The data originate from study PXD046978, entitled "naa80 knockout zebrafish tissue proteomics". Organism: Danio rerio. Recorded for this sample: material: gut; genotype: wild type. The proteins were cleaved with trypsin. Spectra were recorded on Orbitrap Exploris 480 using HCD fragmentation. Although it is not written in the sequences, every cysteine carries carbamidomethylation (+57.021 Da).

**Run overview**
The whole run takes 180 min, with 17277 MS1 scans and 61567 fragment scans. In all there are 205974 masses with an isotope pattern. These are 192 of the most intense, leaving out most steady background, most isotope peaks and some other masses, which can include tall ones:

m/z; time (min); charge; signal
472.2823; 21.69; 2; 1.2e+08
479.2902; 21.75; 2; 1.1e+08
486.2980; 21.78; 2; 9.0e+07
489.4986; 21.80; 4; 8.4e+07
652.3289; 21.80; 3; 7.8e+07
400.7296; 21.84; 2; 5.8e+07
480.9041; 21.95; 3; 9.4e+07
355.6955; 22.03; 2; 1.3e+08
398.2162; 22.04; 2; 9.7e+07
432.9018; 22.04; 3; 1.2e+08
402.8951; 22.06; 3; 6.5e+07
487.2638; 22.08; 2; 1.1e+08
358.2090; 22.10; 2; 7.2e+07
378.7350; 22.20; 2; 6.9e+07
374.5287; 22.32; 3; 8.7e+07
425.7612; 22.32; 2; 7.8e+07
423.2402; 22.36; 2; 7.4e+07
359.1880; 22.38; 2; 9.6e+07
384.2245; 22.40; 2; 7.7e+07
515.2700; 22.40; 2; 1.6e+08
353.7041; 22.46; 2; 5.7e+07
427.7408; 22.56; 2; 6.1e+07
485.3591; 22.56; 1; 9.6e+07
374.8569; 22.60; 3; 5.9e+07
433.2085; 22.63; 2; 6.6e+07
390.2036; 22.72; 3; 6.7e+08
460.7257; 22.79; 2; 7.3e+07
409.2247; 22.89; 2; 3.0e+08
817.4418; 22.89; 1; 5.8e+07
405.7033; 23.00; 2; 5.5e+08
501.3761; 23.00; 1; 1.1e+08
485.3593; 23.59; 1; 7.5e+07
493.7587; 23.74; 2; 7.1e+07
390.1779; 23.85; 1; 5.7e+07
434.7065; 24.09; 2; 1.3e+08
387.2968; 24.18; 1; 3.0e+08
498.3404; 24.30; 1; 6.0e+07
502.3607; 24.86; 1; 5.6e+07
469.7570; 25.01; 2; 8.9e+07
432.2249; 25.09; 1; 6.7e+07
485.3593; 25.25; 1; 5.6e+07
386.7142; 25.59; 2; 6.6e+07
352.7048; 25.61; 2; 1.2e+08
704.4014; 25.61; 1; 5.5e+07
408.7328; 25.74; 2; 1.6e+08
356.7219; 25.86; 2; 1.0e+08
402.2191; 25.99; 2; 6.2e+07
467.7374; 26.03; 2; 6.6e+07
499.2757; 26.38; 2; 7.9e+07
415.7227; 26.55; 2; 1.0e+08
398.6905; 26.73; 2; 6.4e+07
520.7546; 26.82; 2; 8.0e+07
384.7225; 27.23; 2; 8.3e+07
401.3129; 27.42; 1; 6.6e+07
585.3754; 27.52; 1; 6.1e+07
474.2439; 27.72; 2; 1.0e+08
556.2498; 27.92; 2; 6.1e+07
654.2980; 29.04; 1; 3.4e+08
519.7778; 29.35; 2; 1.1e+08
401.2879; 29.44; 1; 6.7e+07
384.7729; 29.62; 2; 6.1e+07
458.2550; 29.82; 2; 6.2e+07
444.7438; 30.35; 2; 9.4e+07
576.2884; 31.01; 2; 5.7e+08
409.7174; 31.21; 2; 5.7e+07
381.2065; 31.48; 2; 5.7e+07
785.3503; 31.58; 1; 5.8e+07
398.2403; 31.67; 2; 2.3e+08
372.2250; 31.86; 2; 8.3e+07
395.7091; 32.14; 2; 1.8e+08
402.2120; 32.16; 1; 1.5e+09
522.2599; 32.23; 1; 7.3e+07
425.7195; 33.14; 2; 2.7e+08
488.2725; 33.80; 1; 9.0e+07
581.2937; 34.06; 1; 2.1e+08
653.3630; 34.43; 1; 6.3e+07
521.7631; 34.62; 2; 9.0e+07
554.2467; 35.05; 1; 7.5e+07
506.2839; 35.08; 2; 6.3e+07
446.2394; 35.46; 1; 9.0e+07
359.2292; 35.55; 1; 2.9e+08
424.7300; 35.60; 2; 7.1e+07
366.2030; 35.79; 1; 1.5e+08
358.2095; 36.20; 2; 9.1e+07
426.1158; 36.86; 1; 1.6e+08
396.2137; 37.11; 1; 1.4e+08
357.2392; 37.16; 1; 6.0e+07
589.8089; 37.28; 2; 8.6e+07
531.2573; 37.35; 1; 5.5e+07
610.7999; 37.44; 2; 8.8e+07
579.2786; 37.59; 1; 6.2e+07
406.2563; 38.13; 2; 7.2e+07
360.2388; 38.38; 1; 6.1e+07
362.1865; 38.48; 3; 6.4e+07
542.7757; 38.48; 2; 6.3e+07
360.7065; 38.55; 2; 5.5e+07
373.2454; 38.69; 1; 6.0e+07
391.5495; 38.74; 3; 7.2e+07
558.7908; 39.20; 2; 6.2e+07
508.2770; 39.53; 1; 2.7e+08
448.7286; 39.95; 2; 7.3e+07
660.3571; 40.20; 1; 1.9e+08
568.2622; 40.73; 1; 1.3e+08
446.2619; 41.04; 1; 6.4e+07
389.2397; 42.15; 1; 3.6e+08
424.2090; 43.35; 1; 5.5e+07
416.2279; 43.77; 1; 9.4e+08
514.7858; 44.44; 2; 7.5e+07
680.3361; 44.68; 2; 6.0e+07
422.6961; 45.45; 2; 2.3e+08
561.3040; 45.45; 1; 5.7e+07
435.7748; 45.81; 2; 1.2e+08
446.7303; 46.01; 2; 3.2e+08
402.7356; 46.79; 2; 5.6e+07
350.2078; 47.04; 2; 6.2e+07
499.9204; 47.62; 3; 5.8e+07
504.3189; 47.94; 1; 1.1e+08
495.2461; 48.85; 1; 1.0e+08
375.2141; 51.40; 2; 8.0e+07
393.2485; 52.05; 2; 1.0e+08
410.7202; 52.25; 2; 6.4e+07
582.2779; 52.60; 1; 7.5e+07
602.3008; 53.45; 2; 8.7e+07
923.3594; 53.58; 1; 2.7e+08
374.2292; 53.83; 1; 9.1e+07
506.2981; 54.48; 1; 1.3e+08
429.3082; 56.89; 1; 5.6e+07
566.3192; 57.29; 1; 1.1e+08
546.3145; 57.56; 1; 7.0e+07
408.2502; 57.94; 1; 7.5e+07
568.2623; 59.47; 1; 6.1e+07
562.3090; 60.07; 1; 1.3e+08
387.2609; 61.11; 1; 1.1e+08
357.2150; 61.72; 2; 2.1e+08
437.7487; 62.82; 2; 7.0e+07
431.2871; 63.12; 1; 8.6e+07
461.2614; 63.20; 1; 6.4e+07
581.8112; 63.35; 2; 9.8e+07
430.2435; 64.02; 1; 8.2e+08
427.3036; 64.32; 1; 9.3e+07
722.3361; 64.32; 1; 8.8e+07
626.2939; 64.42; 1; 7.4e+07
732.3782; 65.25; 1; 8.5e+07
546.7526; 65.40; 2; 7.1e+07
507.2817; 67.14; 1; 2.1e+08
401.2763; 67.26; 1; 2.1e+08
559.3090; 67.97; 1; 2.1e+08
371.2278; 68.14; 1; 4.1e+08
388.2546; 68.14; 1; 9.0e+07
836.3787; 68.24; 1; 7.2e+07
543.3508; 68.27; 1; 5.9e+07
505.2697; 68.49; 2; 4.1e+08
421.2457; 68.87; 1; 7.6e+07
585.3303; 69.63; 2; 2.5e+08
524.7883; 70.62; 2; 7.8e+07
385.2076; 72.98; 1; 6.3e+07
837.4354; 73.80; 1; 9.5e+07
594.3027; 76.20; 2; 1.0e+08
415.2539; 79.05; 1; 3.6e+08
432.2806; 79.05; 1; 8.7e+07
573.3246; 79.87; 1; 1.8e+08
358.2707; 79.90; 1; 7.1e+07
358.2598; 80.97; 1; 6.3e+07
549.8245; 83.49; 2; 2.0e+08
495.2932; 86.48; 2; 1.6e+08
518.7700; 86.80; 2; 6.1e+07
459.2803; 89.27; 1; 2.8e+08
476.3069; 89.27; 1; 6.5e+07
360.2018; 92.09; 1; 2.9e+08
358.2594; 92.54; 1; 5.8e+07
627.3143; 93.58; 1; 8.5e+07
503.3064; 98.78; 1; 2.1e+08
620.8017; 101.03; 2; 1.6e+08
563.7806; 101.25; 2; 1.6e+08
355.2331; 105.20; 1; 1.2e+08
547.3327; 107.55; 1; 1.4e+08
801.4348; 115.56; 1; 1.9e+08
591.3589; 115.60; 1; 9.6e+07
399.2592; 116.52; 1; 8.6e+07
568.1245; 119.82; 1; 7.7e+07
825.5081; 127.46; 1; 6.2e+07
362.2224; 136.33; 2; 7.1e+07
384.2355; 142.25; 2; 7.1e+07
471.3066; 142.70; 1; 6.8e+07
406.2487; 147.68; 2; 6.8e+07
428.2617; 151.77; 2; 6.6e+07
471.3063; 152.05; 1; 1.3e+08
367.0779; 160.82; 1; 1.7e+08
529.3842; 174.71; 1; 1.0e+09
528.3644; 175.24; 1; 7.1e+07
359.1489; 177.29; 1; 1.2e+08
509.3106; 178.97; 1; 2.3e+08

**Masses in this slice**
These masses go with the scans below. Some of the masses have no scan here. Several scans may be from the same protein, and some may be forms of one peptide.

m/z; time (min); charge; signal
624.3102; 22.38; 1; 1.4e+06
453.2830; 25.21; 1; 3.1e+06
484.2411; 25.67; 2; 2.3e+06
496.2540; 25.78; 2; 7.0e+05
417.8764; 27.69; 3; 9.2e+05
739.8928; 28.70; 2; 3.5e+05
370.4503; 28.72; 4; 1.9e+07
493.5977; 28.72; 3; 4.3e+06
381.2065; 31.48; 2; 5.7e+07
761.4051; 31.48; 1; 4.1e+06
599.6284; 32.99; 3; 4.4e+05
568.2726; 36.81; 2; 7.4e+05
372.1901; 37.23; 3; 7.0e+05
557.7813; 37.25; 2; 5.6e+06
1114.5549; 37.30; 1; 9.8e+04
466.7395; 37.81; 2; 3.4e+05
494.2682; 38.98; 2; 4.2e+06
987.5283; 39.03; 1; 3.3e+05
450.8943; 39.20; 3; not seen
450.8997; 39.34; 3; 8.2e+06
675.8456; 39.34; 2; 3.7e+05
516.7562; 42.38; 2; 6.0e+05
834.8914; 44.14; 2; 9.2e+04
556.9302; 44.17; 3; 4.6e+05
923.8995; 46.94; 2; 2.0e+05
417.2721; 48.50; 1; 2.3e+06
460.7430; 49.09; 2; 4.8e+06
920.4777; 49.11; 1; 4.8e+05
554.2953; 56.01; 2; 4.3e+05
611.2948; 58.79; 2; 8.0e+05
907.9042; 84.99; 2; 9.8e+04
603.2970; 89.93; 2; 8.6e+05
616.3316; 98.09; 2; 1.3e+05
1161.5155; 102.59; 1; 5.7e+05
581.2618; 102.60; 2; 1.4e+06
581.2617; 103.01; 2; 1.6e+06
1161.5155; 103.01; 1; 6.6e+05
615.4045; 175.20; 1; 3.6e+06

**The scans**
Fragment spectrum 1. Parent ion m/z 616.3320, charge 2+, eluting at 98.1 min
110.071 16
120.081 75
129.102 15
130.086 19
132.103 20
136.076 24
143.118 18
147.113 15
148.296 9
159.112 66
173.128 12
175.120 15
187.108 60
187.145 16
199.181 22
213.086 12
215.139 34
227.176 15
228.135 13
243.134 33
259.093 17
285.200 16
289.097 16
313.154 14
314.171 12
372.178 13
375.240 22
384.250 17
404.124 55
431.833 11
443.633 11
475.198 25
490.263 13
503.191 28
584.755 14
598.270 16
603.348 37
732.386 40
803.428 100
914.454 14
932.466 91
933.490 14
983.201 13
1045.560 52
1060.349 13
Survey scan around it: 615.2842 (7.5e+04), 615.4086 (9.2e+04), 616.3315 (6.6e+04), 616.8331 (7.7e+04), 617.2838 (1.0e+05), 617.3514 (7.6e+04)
Shortlist:
1. SVLEAELDSIR (prob. 99%)
Explained peaks: 159.112 a2, 175.120 y1, 187.108 b2, 215.139 internal LE-CO, 243.134 internal LE, 314.171 internal LEA, 375.240 y3, 490.263 y4, 603.348 y5, 732.386 y6, 803.428 y7, 914.454 y8-H2O, 932.466 y8, 1045.560 y9

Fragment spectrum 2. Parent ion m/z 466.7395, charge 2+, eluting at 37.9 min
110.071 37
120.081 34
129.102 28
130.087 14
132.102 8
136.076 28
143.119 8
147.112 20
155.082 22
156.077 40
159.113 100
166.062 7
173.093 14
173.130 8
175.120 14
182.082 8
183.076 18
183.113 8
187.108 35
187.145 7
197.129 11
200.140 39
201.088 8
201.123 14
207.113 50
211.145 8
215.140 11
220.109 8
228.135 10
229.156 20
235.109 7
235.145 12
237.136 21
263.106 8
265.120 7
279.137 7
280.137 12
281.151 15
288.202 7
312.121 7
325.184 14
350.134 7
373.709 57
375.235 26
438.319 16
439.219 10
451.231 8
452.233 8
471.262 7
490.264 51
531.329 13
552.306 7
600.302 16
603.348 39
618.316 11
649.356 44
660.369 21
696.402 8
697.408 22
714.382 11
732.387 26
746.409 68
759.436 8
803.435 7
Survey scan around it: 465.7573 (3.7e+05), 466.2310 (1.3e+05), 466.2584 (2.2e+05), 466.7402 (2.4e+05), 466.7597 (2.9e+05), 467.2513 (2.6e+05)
Compared with scan 1, the neutral mass is about 299.18 Da lighter. Shared peaks include that scan's y1, y3, y4, y5, y6 and y7.
Shortlist:
1. EAELDSIR (prob. 99%)
Explained peaks: 173.093 a2, 175.120 y1, 183.076 b2-H2O, 201.088 b2, 288.202 y2, 312.121 b3-H2O, 375.235 y3, 490.264 y4, 603.348 y5, 714.382 y6-H2O, 732.387 y6, 803.435 y7

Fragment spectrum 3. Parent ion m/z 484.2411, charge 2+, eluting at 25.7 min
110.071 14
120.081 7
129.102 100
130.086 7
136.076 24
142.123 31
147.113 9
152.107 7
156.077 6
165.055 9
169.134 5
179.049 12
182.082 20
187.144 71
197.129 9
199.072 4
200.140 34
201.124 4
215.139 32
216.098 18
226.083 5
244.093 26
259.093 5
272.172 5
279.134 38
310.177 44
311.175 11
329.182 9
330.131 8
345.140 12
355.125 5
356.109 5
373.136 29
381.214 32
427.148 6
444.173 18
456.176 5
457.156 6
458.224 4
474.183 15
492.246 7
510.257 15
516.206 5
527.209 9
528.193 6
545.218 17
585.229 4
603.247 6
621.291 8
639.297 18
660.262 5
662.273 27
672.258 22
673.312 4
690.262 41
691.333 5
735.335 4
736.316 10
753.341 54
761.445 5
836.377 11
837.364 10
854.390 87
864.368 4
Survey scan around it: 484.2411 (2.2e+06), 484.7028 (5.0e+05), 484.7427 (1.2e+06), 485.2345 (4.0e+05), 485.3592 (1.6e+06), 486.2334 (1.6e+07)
Shortlist:
1. ITNEEAKY (prob. 99%)
Explained peaks: 136.076 immonium Y, 182.082 y1, 187.144 a2, 197.129 b2-H2O, 200.140 internal AK, 215.139 b2, 216.098 internal TN, 226.083 internal NE-H2O, 244.093 internal NE, 259.093 internal EE, 310.177 y2, 311.175 b3-H2O, 329.182 b3, 330.131 internal EEA, 345.140 internal TNE, 355.125 internal NEE-H2O, 373.136 internal NEE, 381.214 y3, 444.173 internal NEEA, 458.224 b4, 474.183 internal TNEE, 492.246 y4-H2O, 510.257 y4, 621.291 y5-H2O, 639.297 y5, 735.335 y6-H2O, 736.316 y6-NH3, 753.341 y6, 836.377 y7-H2O, 837.364 y7-NH3, 854.390 y7

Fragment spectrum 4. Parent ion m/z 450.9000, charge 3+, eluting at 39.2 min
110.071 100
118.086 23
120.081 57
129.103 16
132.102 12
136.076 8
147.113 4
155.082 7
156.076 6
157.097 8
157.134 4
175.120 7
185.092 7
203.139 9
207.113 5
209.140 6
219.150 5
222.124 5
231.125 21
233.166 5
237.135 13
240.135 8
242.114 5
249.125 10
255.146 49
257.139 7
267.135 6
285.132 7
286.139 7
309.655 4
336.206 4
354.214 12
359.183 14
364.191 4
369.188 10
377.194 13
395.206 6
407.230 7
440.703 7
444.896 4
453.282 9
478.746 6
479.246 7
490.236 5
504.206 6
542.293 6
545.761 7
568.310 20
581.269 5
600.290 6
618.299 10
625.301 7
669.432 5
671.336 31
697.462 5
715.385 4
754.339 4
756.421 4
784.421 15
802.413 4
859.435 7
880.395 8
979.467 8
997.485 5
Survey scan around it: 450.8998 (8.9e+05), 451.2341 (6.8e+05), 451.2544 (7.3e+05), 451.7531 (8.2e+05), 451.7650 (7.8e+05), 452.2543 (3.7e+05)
Shortlist:
1. EKHPGSFDVVHV (prob. 99%)
Explained peaks: 110.071 immonium H, 118.086 y1, 120.081 immonium F, 155.082 internal PG, 237.135 y2-H2O, 240.135 b2-H2O, 242.114 internal PGS, 255.146 y2, 309.655 b6-H2O^2, 336.206 y3-H2O, 354.214 y3, 377.194 b3-H2O, 395.206 b3, 440.703 b8-H2O^2, 444.896 parent-H2O^3, 453.282 y4, 478.746 y9^2, 479.246 y9^2+i, 490.236 b9-H2O^2, 568.310 y5, 618.299 b6-H2O, 715.385 y6, 802.413 y7, 859.435 y8, 880.395 b8-H2O, 979.467 b9-H2O, 997.485 b9

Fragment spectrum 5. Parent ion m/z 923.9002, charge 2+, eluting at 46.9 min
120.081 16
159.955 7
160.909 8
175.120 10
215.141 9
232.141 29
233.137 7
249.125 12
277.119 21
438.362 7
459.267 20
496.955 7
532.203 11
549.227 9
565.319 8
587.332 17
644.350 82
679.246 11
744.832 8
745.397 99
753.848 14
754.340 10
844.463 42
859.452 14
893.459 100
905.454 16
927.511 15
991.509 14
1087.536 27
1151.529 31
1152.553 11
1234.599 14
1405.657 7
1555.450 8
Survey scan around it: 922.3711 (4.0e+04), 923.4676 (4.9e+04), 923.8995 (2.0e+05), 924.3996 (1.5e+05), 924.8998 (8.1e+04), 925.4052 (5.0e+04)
Shortlist:
1. FETGNM[+15.9949]CM[+15.9949]VTGGANLGR (prob. 99%)
Explained peaks: 120.081 immonium F, 175.120 y1, 232.141 y2, 249.125 a2, 277.119 b2, 459.267 y4, 532.203 b5-NH3, 549.227 b5, 587.332 y6, 644.350 y7, 679.246 b6-NH3, 745.397 y8, 844.463 y9, 991.509 y10, 1087.536 y11-CH4SO, 1151.529 y11

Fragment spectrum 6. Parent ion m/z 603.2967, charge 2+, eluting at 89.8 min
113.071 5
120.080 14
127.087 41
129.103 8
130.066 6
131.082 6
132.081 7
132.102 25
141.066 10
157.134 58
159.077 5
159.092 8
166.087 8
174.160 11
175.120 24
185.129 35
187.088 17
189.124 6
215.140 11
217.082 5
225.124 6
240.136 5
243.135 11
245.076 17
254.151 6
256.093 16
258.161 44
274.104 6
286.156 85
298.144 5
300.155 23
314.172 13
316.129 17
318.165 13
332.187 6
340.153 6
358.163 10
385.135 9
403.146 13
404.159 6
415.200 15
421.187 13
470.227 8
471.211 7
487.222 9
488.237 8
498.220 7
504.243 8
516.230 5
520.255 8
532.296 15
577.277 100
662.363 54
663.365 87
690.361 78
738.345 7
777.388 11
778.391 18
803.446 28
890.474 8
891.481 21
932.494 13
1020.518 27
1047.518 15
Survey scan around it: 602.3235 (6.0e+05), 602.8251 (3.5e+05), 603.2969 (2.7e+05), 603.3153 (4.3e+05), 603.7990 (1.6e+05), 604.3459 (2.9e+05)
Shortlist:
1. GTDELLGVMDR (prob. 99%)
Explained peaks: 131.082 a2, 141.066 b2-H2O, 159.077 b2, 175.120 y1, 256.093 b3-H2O, 274.104 b3, 340.153 internal DEL-H2O, 358.163 internal DEL, 385.135 b4-H2O, 403.146 b4, 404.159 y3-NH3, 421.187 y3, 488.237 a5, 498.220 b5-H2O, 516.230 b5, 520.255 y4, 577.277 y5, 690.361 y6, 803.446 y7, 932.494 y8, 1047.518 y9
Apparently also in the isolation window: ALELDPNLYR, charge 2, m/z 602.32; its peaks: 185.129 b2, 314.172 b3, 662.363 y5, 777.388 y6, 890.474 y7

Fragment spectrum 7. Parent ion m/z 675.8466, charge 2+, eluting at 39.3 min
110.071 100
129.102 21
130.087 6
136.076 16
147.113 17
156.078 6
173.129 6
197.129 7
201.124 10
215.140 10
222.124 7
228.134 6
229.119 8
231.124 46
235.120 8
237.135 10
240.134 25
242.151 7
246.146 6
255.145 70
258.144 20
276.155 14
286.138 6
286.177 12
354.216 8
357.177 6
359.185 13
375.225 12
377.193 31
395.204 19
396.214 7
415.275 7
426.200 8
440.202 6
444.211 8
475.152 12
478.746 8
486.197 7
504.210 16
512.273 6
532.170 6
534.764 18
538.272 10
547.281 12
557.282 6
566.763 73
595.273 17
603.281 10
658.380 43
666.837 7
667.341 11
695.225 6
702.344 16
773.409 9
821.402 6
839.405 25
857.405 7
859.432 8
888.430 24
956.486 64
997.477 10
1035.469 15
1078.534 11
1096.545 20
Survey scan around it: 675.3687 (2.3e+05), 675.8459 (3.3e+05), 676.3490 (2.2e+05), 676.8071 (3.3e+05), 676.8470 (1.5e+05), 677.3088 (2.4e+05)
Same neutral mass as scan 4, at another charge and at about the same time. Shared peaks include that scan's b3, b9, y2, y3, y8 and y9^2.
Shortlist:
1. EKHPGSFDVVHV (prob. 75%)
2. other (prob. 25%)
Explained peaks: 110.071 immonium H, 235.120 internal HP, 237.135 y2-H2O, 240.134 b2-H2O, 255.145 y2, 258.144 b2, 354.216 y3, 377.193 b3-H2O, 395.204 b3, 478.746 y9^2, 504.210 internal PGSFD, 538.272 y10-H2O^2, 547.281 y10^2, 603.281 internal PGSFDV, 666.837 parent-H2O^2, 859.432 y8, 956.486 y9, 997.477 b9, 1078.534 b10-H2O, 1096.545 b10

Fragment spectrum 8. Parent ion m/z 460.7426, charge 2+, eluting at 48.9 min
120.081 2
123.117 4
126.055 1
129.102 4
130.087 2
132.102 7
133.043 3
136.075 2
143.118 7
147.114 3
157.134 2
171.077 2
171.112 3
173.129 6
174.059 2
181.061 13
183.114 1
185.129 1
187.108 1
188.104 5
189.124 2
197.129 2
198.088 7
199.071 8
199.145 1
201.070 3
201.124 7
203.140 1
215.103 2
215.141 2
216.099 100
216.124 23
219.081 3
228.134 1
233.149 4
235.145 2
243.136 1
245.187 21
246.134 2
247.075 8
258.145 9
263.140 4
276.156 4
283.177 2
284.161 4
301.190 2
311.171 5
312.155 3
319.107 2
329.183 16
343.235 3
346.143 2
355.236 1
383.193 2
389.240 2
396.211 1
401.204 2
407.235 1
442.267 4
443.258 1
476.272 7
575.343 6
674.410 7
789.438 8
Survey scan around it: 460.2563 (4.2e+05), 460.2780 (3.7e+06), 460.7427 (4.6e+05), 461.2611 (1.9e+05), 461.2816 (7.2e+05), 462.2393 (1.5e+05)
Shortlist:
1. MDVVSIEK (prob. 99%)
Explained peaks: 129.102 y1-H2O, 130.087 y1-NH3, 147.114 y1, 219.081 a2, 247.075 b2, 258.145 y2-H2O, 276.156 y2, 346.143 b3, 389.240 y3, 476.272 y4, 575.343 y5, 674.410 y6, 789.438 y7

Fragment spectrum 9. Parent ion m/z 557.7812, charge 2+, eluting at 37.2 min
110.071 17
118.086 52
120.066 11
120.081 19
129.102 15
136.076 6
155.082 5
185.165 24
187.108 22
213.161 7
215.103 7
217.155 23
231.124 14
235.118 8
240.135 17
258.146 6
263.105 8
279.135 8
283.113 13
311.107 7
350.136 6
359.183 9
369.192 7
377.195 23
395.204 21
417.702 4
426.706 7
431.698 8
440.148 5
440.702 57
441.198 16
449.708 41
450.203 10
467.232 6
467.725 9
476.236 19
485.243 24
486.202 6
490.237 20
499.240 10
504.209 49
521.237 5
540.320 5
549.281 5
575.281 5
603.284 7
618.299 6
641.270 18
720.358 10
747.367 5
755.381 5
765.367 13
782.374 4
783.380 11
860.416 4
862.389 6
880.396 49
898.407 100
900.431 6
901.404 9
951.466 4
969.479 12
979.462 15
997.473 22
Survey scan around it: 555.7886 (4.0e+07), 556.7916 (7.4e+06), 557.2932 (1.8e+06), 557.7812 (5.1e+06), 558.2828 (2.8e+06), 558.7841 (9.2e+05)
Against scan 4, this peptide measures about 236.13 Da lighter. Recurring here: that scan's b3, b9 and y1. Moved by the same mass: scan 4's y4 to 217.155 (y2 here).
Shortlist:
1. EKHPGSFDVV (prob. 99%)
Explained peaks: 110.071 immonium H, 118.086 y1, 120.081 immonium F, 155.082 internal PG, 187.108 internal DV-CO, 215.103 internal DV, 217.155 y2, 235.118 internal HP, 240.135 b2-H2O, 258.146 b2, 263.105 internal FD, 350.136 internal SFD, 377.195 b3-H2O, 395.204 b3, 440.702 b8-H2O^2, 441.198 b8-NH3^2, 449.708 b8^2, 490.237 b9-H2O^2, 499.240 b9^2, 504.209 internal PGSFD, 549.281 b5, 618.299 b6-H2O, 720.358 y7, 755.381 a7, 765.367 b7-H2O, 783.380 b7, 880.396 b8-H2O, 898.407 b8, 969.479 a9, 979.462 b9-H2O, 997.473 b9

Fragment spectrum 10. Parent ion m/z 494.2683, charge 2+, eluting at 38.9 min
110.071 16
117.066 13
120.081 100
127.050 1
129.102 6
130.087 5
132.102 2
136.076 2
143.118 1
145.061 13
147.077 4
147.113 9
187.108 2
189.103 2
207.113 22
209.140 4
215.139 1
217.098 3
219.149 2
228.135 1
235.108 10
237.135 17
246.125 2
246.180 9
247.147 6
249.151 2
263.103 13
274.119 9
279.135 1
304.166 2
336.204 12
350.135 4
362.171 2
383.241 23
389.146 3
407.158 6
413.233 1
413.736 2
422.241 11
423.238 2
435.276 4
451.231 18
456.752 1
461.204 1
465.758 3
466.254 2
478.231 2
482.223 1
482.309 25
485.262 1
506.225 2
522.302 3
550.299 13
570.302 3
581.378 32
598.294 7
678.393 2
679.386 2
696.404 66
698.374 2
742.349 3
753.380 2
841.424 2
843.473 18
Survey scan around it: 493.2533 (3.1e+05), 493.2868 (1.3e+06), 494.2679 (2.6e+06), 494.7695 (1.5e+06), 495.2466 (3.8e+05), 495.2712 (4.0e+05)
Shortlist:
1. GSFDVVHVK (prob. 99%)
Explained peaks: 110.071 immonium H, 117.066 a2, 120.081 immonium F, 127.050 b2-H2O, 129.102 y1-H2O, 130.087 y1-NH3, 145.061 b2, 147.113 y1, 207.113 internal SF-CO, 209.140 internal VH-CO, 217.098 internal SF-H2O, 235.108 internal SF, 237.135 internal VH, 246.180 y2, 263.103 internal FD, 274.119 b3-H2O, 336.204 internal VVH, 350.135 internal SFD, 362.171 internal FDV, 383.241 y3, 389.146 b4-H2O, 407.158 b4, 413.233 y7-H2O^2, 422.241 y7^2, 451.231 internal DVVH, 456.752 y8-H2O^2, 465.758 y8^2, 478.231 a5, 482.309 y4, 485.262 parent-H2O^2, 506.225 b5, 581.378 y5, 678.393 y6-H2O, 696.404 y6, 742.349 b7, 841.424 b8, 843.473 y7

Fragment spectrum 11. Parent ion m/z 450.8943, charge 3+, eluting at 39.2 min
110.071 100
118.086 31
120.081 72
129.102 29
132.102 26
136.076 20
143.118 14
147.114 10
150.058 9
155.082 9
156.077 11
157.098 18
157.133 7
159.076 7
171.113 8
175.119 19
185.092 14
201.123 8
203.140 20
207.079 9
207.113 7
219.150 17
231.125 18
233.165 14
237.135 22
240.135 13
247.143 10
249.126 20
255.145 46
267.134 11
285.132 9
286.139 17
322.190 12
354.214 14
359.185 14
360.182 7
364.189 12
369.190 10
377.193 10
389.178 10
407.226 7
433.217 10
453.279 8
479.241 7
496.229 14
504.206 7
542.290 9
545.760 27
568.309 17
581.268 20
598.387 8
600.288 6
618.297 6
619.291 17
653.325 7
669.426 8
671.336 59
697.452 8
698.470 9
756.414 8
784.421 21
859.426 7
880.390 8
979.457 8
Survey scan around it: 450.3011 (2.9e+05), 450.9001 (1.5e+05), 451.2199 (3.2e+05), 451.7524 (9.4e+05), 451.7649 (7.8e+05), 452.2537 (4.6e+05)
The same precursor as scan 4 and at about the same time. Recurring here: that scan's y1, y2, y3, y4, y5 and y8.
Shortlist:
1. EKHPGSFDVVHV (prob. 90%)
Explained peaks: 110.071 immonium H, 118.086 y1, 120.081 immonium F, 237.135 y2-H2O, 240.135 b2-H2O, 255.145 y2, 354.214 y3, 377.193 b3-H2O, 453.279 y4, 504.206 internal PGSFD, 568.309 y5, 618.297 b6-H2O, 859.426 y8, 880.390 b8-H2O, 979.457 b9-H2O

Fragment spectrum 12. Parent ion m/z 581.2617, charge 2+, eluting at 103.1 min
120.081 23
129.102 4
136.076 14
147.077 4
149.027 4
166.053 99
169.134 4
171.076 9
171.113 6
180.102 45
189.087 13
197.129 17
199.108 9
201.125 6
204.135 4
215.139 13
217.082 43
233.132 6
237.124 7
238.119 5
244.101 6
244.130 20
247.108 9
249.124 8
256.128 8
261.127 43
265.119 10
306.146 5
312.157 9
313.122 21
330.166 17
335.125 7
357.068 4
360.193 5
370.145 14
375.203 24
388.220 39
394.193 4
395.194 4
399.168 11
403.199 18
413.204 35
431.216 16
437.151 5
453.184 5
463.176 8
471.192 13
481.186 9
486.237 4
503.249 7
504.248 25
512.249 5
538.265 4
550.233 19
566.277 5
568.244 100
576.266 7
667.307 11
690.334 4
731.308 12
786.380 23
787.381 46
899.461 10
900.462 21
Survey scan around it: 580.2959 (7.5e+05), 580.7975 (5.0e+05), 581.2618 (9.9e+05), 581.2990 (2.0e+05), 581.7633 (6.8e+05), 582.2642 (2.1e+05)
Shortlist:
1. TDITYPTGFM[+15.9949] (prob. 99%)
Explained peaks: 120.081 immonium F, 136.076 immonium Y, 166.053 y1, 171.113 internal PT-CO, 189.087 a2, 197.129 internal IT-H2O, 199.108 internal PT, 215.139 internal IT, 217.082 b2, 237.124 internal TY-CO, 238.119 internal PTG-H2O, 247.108 internal TY-H2O, 249.124 y2-CH4SO, 256.128 internal PTG, 265.119 internal TY, 306.146 y3-CH4SO, 312.157 b3-H2O, 313.122 y2, 330.166 b3, 370.145 y3, 403.199 internal PTGF, 413.204 b4-H2O, 431.216 b4, 453.184 y4-H2O, 471.192 y4, 504.248 y5-CH4SO, 550.233 y5-H2O, 568.244 y5, 576.266 b5-H2O, 667.307 y6-CH4SO, 731.308 y6

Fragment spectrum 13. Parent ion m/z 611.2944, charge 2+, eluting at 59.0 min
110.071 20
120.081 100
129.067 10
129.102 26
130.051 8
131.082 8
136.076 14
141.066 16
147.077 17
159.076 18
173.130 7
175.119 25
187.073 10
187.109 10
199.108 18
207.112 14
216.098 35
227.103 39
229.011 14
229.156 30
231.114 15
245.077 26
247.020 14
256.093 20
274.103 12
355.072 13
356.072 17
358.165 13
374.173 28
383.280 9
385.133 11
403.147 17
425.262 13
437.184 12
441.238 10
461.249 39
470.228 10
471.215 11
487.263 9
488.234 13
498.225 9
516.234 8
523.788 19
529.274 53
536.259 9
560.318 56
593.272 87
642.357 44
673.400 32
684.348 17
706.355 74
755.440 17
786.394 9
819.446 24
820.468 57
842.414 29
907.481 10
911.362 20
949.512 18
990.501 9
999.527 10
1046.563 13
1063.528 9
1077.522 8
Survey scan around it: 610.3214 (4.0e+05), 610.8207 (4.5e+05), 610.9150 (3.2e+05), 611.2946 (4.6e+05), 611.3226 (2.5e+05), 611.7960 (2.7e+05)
Against scan 6, this peptide measures about 16.00 Da heavier. The peaks in common include that scan's b2, b3, b4, b5 and y1. Moved by the same mass: scan 6's y3 to 437.184, y4 to 536.259, y5 to 593.272, y6 to 706.355, y7 to 819.446.
Shortlist:
1. GTDELLGVM[+15.9949]DR (prob. 99%)
Explained peaks: 131.082 a2, 141.066 b2-H2O, 159.076 b2, 175.119 y1, 256.093 b3-H2O, 274.103 b3, 385.133 b4-H2O, 403.147 b4, 437.184 y3, 488.234 a5, 498.225 b5-H2O, 516.234 b5, 529.274 y5-CH4SO, 536.259 y4, 593.272 y5, 642.357 y6-CH4SO, 706.355 y6, 755.440 y7-CH4SO, 819.446 y7, 1063.528 y9

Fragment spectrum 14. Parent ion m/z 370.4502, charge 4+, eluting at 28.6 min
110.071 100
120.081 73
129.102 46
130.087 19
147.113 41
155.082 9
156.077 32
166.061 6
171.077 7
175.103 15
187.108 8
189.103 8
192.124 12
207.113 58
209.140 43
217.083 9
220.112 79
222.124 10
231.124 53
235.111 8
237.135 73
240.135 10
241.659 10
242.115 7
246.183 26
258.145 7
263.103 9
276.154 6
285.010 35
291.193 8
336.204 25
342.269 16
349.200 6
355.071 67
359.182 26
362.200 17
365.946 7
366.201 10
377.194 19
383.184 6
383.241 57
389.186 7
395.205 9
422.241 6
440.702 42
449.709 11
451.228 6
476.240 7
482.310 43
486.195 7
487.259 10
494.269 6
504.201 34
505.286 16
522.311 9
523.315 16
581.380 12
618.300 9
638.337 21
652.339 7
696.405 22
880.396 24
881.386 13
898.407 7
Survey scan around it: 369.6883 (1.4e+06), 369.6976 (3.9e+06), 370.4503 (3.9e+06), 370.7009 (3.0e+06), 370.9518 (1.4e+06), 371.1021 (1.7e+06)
Against scan 4, this peptide measures about 128.09 Da heavier. Shared peaks include that scan's b3. Shifted by that mass: that scan's y1 to 246.183 (y2 here), y2 to 383.241 (y3 here), y3 to 482.310 (y4 here), y4 to 581.380 (y5 here), y5 to 696.405 (y6 here).
Shortlist:
1. EKHPGSFDVVHVK (prob. 99%)
Explained peaks: 110.071 immonium H, 120.081 immonium F, 129.102 y1-H2O, 130.087 y1-NH3, 147.113 y1, 155.082 internal PG, 189.103 b3-H2O^2, 192.124 y3^2, 207.113 internal SF-CO, 209.140 internal VH-CO, 235.111 internal SF, 237.135 internal VH, 240.135 b2-H2O, 241.659 y4^2, 242.115 internal PGS, 246.183 y2, 258.145 b2, 263.103 internal FD, 291.193 y5^2, 336.204 internal VVH, 362.200 y10^3, 365.946 parent-H2O^4, 366.201 parent-H2O^4+i, 377.194 b3-H2O, 383.184 b7-H2O^2, 383.241 y3, 389.186 internal PGSF, 395.205 b3, 422.241 y7^2, 440.702 b8-H2O^2, 449.709 b8^2, 451.228 internal DVVH, 482.310 y4, 494.269 y9^2, 581.380 y5, 618.300 b6-H2O, 696.405 y6, 880.396 b8-H2O, 881.386 b8-NH3, 898.407 b8

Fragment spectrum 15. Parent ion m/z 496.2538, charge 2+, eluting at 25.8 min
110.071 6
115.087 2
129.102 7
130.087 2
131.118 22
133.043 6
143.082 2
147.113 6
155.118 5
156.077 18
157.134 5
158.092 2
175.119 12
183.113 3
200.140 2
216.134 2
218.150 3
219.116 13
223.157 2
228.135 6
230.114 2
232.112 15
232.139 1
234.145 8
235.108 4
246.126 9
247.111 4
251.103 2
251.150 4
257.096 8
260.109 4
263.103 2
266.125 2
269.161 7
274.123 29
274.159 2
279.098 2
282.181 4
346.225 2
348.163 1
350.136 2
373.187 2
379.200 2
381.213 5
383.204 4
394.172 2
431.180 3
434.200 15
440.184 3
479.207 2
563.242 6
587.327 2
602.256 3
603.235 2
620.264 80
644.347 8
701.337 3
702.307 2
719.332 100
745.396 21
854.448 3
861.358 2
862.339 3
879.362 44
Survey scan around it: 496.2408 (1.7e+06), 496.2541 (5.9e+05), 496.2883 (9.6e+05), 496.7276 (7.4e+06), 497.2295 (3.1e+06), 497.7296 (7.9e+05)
Compared with scan 5, this peptide measures about 855.29 Da lighter. Recurring here: that scan's y1, y2, y6, y7 and y8.
Shortlist:
1. M[+15.9949]VTGGANLGR (prob. 60%)
2. other (prob. 40%)
Explained peaks: 158.092 y1-NH3, 175.119 y1, 183.113 b2-CH4SO, 219.116 a2, 232.139 y2, 247.111 b2, 348.163 b3, 587.327 y6, 644.347 y7, 745.396 y8

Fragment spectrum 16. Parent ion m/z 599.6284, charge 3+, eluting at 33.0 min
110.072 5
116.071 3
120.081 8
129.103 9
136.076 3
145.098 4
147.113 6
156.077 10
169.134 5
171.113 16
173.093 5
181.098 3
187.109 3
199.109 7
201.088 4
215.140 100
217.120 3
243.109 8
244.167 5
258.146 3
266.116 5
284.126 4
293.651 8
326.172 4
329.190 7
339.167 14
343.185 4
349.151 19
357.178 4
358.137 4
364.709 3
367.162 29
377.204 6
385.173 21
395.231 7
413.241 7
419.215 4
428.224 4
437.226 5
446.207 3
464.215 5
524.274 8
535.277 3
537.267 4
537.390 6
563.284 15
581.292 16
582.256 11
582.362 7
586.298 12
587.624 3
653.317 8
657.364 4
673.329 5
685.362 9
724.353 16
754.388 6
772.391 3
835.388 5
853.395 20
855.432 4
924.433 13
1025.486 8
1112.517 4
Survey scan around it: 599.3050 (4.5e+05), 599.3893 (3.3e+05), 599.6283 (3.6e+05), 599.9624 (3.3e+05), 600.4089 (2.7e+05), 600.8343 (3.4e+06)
Shortlist:
1. KRGEDVSTAEAEFTEK (prob. 99%)
Explained peaks: 120.081 immonium F, 129.103 y1-H2O, 147.113 y1, 258.146 y2-H2O, 293.651 b5^2, 343.185 b6^2, 377.204 y3, 428.224 b8-H2O^2, 437.226 b8^2, 524.274 y4, 537.267 b10^2, 586.298 b5, 653.317 y5, 685.362 b6, 724.353 y6, 754.388 b7-H2O, 772.391 b7, 835.388 y7-H2O, 853.395 y7, 855.432 b8-H2O, 924.433 y8, 1025.486 y9, 1112.517 y10

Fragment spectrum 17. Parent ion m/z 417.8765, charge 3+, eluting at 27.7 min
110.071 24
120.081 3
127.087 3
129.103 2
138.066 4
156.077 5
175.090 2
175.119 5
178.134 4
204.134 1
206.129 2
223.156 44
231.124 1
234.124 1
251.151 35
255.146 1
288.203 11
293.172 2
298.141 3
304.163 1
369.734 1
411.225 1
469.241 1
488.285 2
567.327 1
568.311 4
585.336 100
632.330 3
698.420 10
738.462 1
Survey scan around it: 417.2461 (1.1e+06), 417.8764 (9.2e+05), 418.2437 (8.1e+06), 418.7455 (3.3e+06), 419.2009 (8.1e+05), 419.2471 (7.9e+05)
Relative to scan 4, this peptide measures about 99.07 Da lighter. Shifted by that mass: that scan's y2 to 156.077 (y1 here), y3 to 255.146 (y2 here), y5 to 469.241 (y4 here).
Shortlist:
1. EKHPGSFDVVH (prob. 70%)
2. other (prob. 30%)
Explained peaks: 110.071 immonium H, 120.081 immonium F, 138.066 y1-H2O, 156.077 y1, 255.146 y2, 469.241 y4

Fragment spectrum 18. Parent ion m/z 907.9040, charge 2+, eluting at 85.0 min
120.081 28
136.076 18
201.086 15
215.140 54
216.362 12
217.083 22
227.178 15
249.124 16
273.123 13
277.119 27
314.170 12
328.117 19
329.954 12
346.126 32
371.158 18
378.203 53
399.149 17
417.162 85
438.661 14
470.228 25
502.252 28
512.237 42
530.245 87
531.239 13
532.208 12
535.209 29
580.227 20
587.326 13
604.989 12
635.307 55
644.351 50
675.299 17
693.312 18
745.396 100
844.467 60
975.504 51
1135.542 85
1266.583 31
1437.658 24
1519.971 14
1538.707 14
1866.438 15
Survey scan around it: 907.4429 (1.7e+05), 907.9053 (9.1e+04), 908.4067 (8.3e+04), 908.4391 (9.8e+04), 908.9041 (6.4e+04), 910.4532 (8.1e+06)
Relative to scan 5, the neutral mass is about 31.99 Da lighter. The peaks in common include that scan's b2, y6, y7, y8 and y9.
Shortlist:
1. FETGNMCMVTGGANLGR (prob. 99%)
Explained peaks: 120.081 immonium F, 249.124 a2, 273.123 internal TGN, 277.119 b2, 532.208 b5-NH3, 587.326 y6, 644.351 y7, 745.396 y8, 844.467 y9, 975.504 y10, 1135.542 y11, 1266.583 y12, 1437.658 y14, 1538.707 y15

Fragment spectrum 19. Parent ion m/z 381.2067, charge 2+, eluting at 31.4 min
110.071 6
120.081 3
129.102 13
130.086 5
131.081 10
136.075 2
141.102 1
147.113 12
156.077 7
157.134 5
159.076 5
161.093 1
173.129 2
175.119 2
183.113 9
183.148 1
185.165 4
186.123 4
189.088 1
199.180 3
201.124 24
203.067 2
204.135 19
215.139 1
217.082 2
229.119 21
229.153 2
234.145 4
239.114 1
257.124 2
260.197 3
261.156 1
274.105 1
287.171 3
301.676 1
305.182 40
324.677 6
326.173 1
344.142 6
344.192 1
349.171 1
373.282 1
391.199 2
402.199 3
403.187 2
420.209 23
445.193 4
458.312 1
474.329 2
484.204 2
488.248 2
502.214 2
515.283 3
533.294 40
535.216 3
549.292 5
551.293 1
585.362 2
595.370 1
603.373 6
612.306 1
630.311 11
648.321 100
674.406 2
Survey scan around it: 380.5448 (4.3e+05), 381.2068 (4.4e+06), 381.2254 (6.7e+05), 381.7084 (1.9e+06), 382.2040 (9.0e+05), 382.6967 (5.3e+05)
Shortlist:
1. IDLDTGK (prob. 95%)
Explained peaks: 129.102 y1-H2O, 130.086 y1-NH3, 131.081 internal TG-CO, 147.113 y1, 159.076 internal TG, 186.123 y2-H2O, 189.088 internal DT-CO, 201.124 a2, 204.135 y2, 217.082 internal DT, 229.119 b2, 274.105 internal DTG, 287.171 y3-H2O, 305.182 y3, 402.199 y4-H2O, 403.187 y4-NH3, 420.209 y4, 445.193 internal DLDT, 515.283 y5-H2O, 533.294 y5, 630.311 y6-H2O, 648.321 y6

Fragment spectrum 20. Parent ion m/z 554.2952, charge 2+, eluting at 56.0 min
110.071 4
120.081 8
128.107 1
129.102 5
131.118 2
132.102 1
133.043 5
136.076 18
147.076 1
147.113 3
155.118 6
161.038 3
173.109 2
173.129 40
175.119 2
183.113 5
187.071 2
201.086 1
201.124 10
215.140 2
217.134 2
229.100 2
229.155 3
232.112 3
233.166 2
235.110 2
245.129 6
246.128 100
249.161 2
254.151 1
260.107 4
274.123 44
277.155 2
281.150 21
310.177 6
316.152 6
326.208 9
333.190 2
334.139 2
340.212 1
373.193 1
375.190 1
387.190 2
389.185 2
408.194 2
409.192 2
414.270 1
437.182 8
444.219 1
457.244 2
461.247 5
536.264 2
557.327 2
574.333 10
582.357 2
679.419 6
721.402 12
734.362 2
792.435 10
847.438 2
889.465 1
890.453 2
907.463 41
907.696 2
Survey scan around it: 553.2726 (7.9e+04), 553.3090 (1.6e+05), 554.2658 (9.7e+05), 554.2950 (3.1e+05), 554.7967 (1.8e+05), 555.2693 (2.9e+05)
Shortlist:
1. TVDAFIQTGR (prob. 99%)
Explained peaks: 120.081 immonium F, 173.129 a2, 175.119 y1, 183.113 b2-H2O, 201.124 b2, 316.152 b3, 333.190 y3, 334.139 internal DAF, 387.190 b4, 444.219 y4-NH3, 461.247 y4, 574.333 y5, 721.402 y6, 792.435 y7, 889.465 y8-H2O, 907.463 y8

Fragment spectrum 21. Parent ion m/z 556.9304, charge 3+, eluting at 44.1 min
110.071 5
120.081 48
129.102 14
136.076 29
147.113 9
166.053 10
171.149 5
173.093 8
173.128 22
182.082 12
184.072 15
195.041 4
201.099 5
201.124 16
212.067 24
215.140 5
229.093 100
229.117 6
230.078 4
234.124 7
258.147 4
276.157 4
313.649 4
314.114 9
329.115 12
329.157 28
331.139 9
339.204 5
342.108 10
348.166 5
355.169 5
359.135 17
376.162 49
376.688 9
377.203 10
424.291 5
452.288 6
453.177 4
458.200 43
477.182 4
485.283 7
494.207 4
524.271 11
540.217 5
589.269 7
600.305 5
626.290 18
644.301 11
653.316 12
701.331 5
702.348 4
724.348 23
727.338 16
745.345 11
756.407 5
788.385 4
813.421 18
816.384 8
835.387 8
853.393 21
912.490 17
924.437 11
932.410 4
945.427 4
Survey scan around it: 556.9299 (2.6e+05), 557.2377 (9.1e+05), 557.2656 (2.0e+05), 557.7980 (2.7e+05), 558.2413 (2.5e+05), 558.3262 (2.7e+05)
Relative to scan 16, the neutral mass is about 128.09 Da lighter. Shared peaks include scan 16's y1, y3, y4, y5, y6, y7 and y8. Shifted by that mass: scan 16's b5 to 458.200 (b4 here), b7 to 644.301 (b6 here).
Shortlist:
1. RGEDVSTAEAEFTEK (prob. 99%)
Explained peaks: 120.081 immonium F, 129.102 y1-H2O, 147.113 y1, 258.147 y2-H2O, 276.157 y2, 313.649 b6-H2O^2, 377.203 y3, 458.200 b4, 524.271 y4, 626.290 b6-H2O, 644.301 b6, 653.316 y5, 724.348 y6, 727.338 b7-H2O, 745.345 b7, 788.385 a8, 816.384 b8, 835.387 y7-H2O, 853.393 y7, 924.437 y8, 945.427 b9

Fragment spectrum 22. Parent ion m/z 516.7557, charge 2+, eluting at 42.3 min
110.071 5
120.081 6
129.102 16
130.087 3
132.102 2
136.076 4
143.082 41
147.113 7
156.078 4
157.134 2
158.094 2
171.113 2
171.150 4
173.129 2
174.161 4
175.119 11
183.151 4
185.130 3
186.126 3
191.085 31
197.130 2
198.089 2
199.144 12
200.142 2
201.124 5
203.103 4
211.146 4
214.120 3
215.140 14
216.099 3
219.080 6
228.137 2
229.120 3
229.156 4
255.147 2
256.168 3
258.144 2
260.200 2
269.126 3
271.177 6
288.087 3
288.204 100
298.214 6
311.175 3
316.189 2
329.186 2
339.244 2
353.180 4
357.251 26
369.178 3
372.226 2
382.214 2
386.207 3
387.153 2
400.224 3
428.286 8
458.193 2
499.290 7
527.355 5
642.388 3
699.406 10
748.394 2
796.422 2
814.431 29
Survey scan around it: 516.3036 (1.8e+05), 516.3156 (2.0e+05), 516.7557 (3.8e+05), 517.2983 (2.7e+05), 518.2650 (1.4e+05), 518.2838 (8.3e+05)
Shortlist:
1. SMDGDVAPLK (prob. 99%)
Explained peaks: 129.102 y1-H2O, 130.087 y1-NH3, 147.113 y1, 191.085 a2, 219.080 b2, 260.200 y2, 357.251 y3, 387.153 internal DGDV, 428.286 y4, 527.355 y5, 642.388 y6, 699.406 y7, 796.422 y8-H2O, 814.431 y8

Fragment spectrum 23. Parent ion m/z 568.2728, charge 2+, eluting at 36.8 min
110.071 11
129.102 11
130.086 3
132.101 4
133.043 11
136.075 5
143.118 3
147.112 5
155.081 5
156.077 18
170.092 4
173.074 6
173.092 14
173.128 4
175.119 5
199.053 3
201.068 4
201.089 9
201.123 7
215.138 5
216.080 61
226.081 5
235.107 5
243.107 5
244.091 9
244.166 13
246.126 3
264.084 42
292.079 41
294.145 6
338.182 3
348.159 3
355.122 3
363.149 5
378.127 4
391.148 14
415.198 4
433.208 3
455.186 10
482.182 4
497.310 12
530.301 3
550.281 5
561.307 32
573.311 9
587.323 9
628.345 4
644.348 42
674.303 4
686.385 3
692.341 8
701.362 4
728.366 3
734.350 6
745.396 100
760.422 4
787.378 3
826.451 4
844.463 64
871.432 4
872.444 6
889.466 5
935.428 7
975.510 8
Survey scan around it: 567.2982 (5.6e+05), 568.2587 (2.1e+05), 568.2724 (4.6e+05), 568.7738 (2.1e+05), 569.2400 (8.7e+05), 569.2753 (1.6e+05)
Against scan 18, this peptide measures about 679.26 Da lighter. Shared peaks include scan 18's y6, y7, y8, y9 and y10.
Shortlist:
1. CMVTGGANLGR (prob. 99%)
Explained peaks: 133.043 a1, 173.128 internal VT-CO, 175.119 y1, 201.123 internal VT, 243.107 internal GAN, 264.084 a2, 292.079 b2, 363.149 a3, 391.148 b3, 530.301 y5, 587.323 y6, 644.348 y7, 728.366 y8-NH3, 745.396 y8, 826.451 y9-H2O, 844.463 y9, 975.510 y10

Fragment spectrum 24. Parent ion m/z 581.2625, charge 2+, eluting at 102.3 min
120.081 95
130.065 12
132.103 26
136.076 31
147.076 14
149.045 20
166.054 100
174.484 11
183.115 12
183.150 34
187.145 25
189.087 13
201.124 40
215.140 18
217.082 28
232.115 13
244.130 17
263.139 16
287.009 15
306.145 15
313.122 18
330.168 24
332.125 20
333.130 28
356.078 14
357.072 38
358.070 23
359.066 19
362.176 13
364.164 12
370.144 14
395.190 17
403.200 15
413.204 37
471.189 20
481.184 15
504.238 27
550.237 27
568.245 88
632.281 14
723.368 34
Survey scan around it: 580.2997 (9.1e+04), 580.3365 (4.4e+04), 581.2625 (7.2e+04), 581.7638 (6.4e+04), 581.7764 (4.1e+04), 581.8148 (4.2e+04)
The same precursor as scan 12. Recurring here: that scan's b2, b3, y1, y2, y3, y4 and y5.
Shortlist:
1. TDITYPTGFM[+15.9949] (prob. 99%)
Explained peaks: 120.081 immonium F, 136.076 immonium Y, 166.054 y1, 187.145 internal IT-CO, 189.087 a2, 215.140 internal IT, 217.082 b2, 306.145 y3-CH4SO, 313.122 y2, 330.168 b3, 370.144 y3, 403.200 internal PTGF, 413.204 b4-H2O, 471.189 y4, 550.237 y5-H2O, 568.245 y5

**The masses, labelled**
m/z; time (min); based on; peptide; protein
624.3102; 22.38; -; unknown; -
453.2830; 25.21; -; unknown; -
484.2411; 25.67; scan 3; ITNEEAKY; rps4x
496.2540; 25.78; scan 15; M[+15.9949]VTGGANLGR (uncertain); rps4x, if the peptide is right
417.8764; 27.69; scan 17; EKHPGSFDVVH (uncertain); rps4x, if the peptide is right
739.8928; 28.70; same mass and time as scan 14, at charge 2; EKHPGSFDVVHVK; rps4x
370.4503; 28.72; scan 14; EKHPGSFDVVHVK; rps4x
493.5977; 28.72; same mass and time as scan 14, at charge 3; EKHPGSFDVVHVK; rps4x
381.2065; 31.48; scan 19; IDLDTGK; rps4x
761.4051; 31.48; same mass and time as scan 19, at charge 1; IDLDTGK; rps4x
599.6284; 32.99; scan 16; KRGEDVSTAEAEFTEK; gsto2
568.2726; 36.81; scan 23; CMVTGGANLGR; rps4x
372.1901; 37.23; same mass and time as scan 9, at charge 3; EKHPGSFDVV; rps4x
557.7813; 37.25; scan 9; EKHPGSFDVV; rps4x
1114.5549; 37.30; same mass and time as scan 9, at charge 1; EKHPGSFDVV; rps4x
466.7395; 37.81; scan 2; EAELDSIR; gcat
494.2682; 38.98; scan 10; GSFDVVHVK; rps4x
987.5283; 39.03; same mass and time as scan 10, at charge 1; GSFDVVHVK; rps4x
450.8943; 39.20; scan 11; EKHPGSFDVVHV; rps4x
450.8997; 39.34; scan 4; EKHPGSFDVVHV; rps4x
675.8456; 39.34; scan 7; EKHPGSFDVVHV (uncertain); rps4x, if the peptide is right
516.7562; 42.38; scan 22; SMDGDVAPLK; gcat
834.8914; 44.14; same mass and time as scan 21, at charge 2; RGEDVSTAEAEFTEK; gsto2
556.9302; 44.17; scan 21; RGEDVSTAEAEFTEK; gsto2
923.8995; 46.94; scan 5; FETGNM[+15.9949]CM[+15.9949]VTGGANLGR; rps4x
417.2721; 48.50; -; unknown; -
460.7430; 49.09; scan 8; MDVVSIEK; rps4x
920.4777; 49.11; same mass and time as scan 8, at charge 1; MDVVSIEK; rps4x
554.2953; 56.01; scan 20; TVDAFIQTGR; gcat
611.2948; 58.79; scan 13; GTDELLGVM[+15.9949]DR; gcat
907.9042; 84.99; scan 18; FETGNMCMVTGGANLGR; rps4x
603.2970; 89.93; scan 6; GTDELLGVMDR; gcat
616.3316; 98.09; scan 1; SVLEAELDSIR; gcat
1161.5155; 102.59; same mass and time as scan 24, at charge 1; TDITYPTGFM[+15.9949]; rps4x
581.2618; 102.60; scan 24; TDITYPTGFM[+15.9949]; rps4x
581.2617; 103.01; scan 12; TDITYPTGFM[+15.9949]; rps4x
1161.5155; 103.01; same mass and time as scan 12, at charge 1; TDITYPTGFM[+15.9949]; rps4x
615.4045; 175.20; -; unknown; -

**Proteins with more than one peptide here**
- Scans 1, 2, 6, 13, 20 and 22: 5 peptides of 2-amino-3-ketobutyrate coenzyme A ligase, mitochondrial (gcat, Q6NWC4). These scans cover residues 68-78, 245-254, 284-294 and 443-452 of its 458 residues.
- Scans 3, 4, 5, 8, 9, 10, 11, 12, 14, 18, 19, 23 and 24: 10 peptides of Small ribosomal subunit protein eS4 (rps4x, Q642H9). These scans cover residues 78-94, 114-121, 162-168, 175-191 and 199-211 of its 263 residues. Scans 7, 15 and 17 may belong here too.
- Scans 16 and 21: 2 peptides of Glutathione S-transferase omega (gsto2, A0AB32T4I1). These scans cover residues 190-205 of its 296 residues.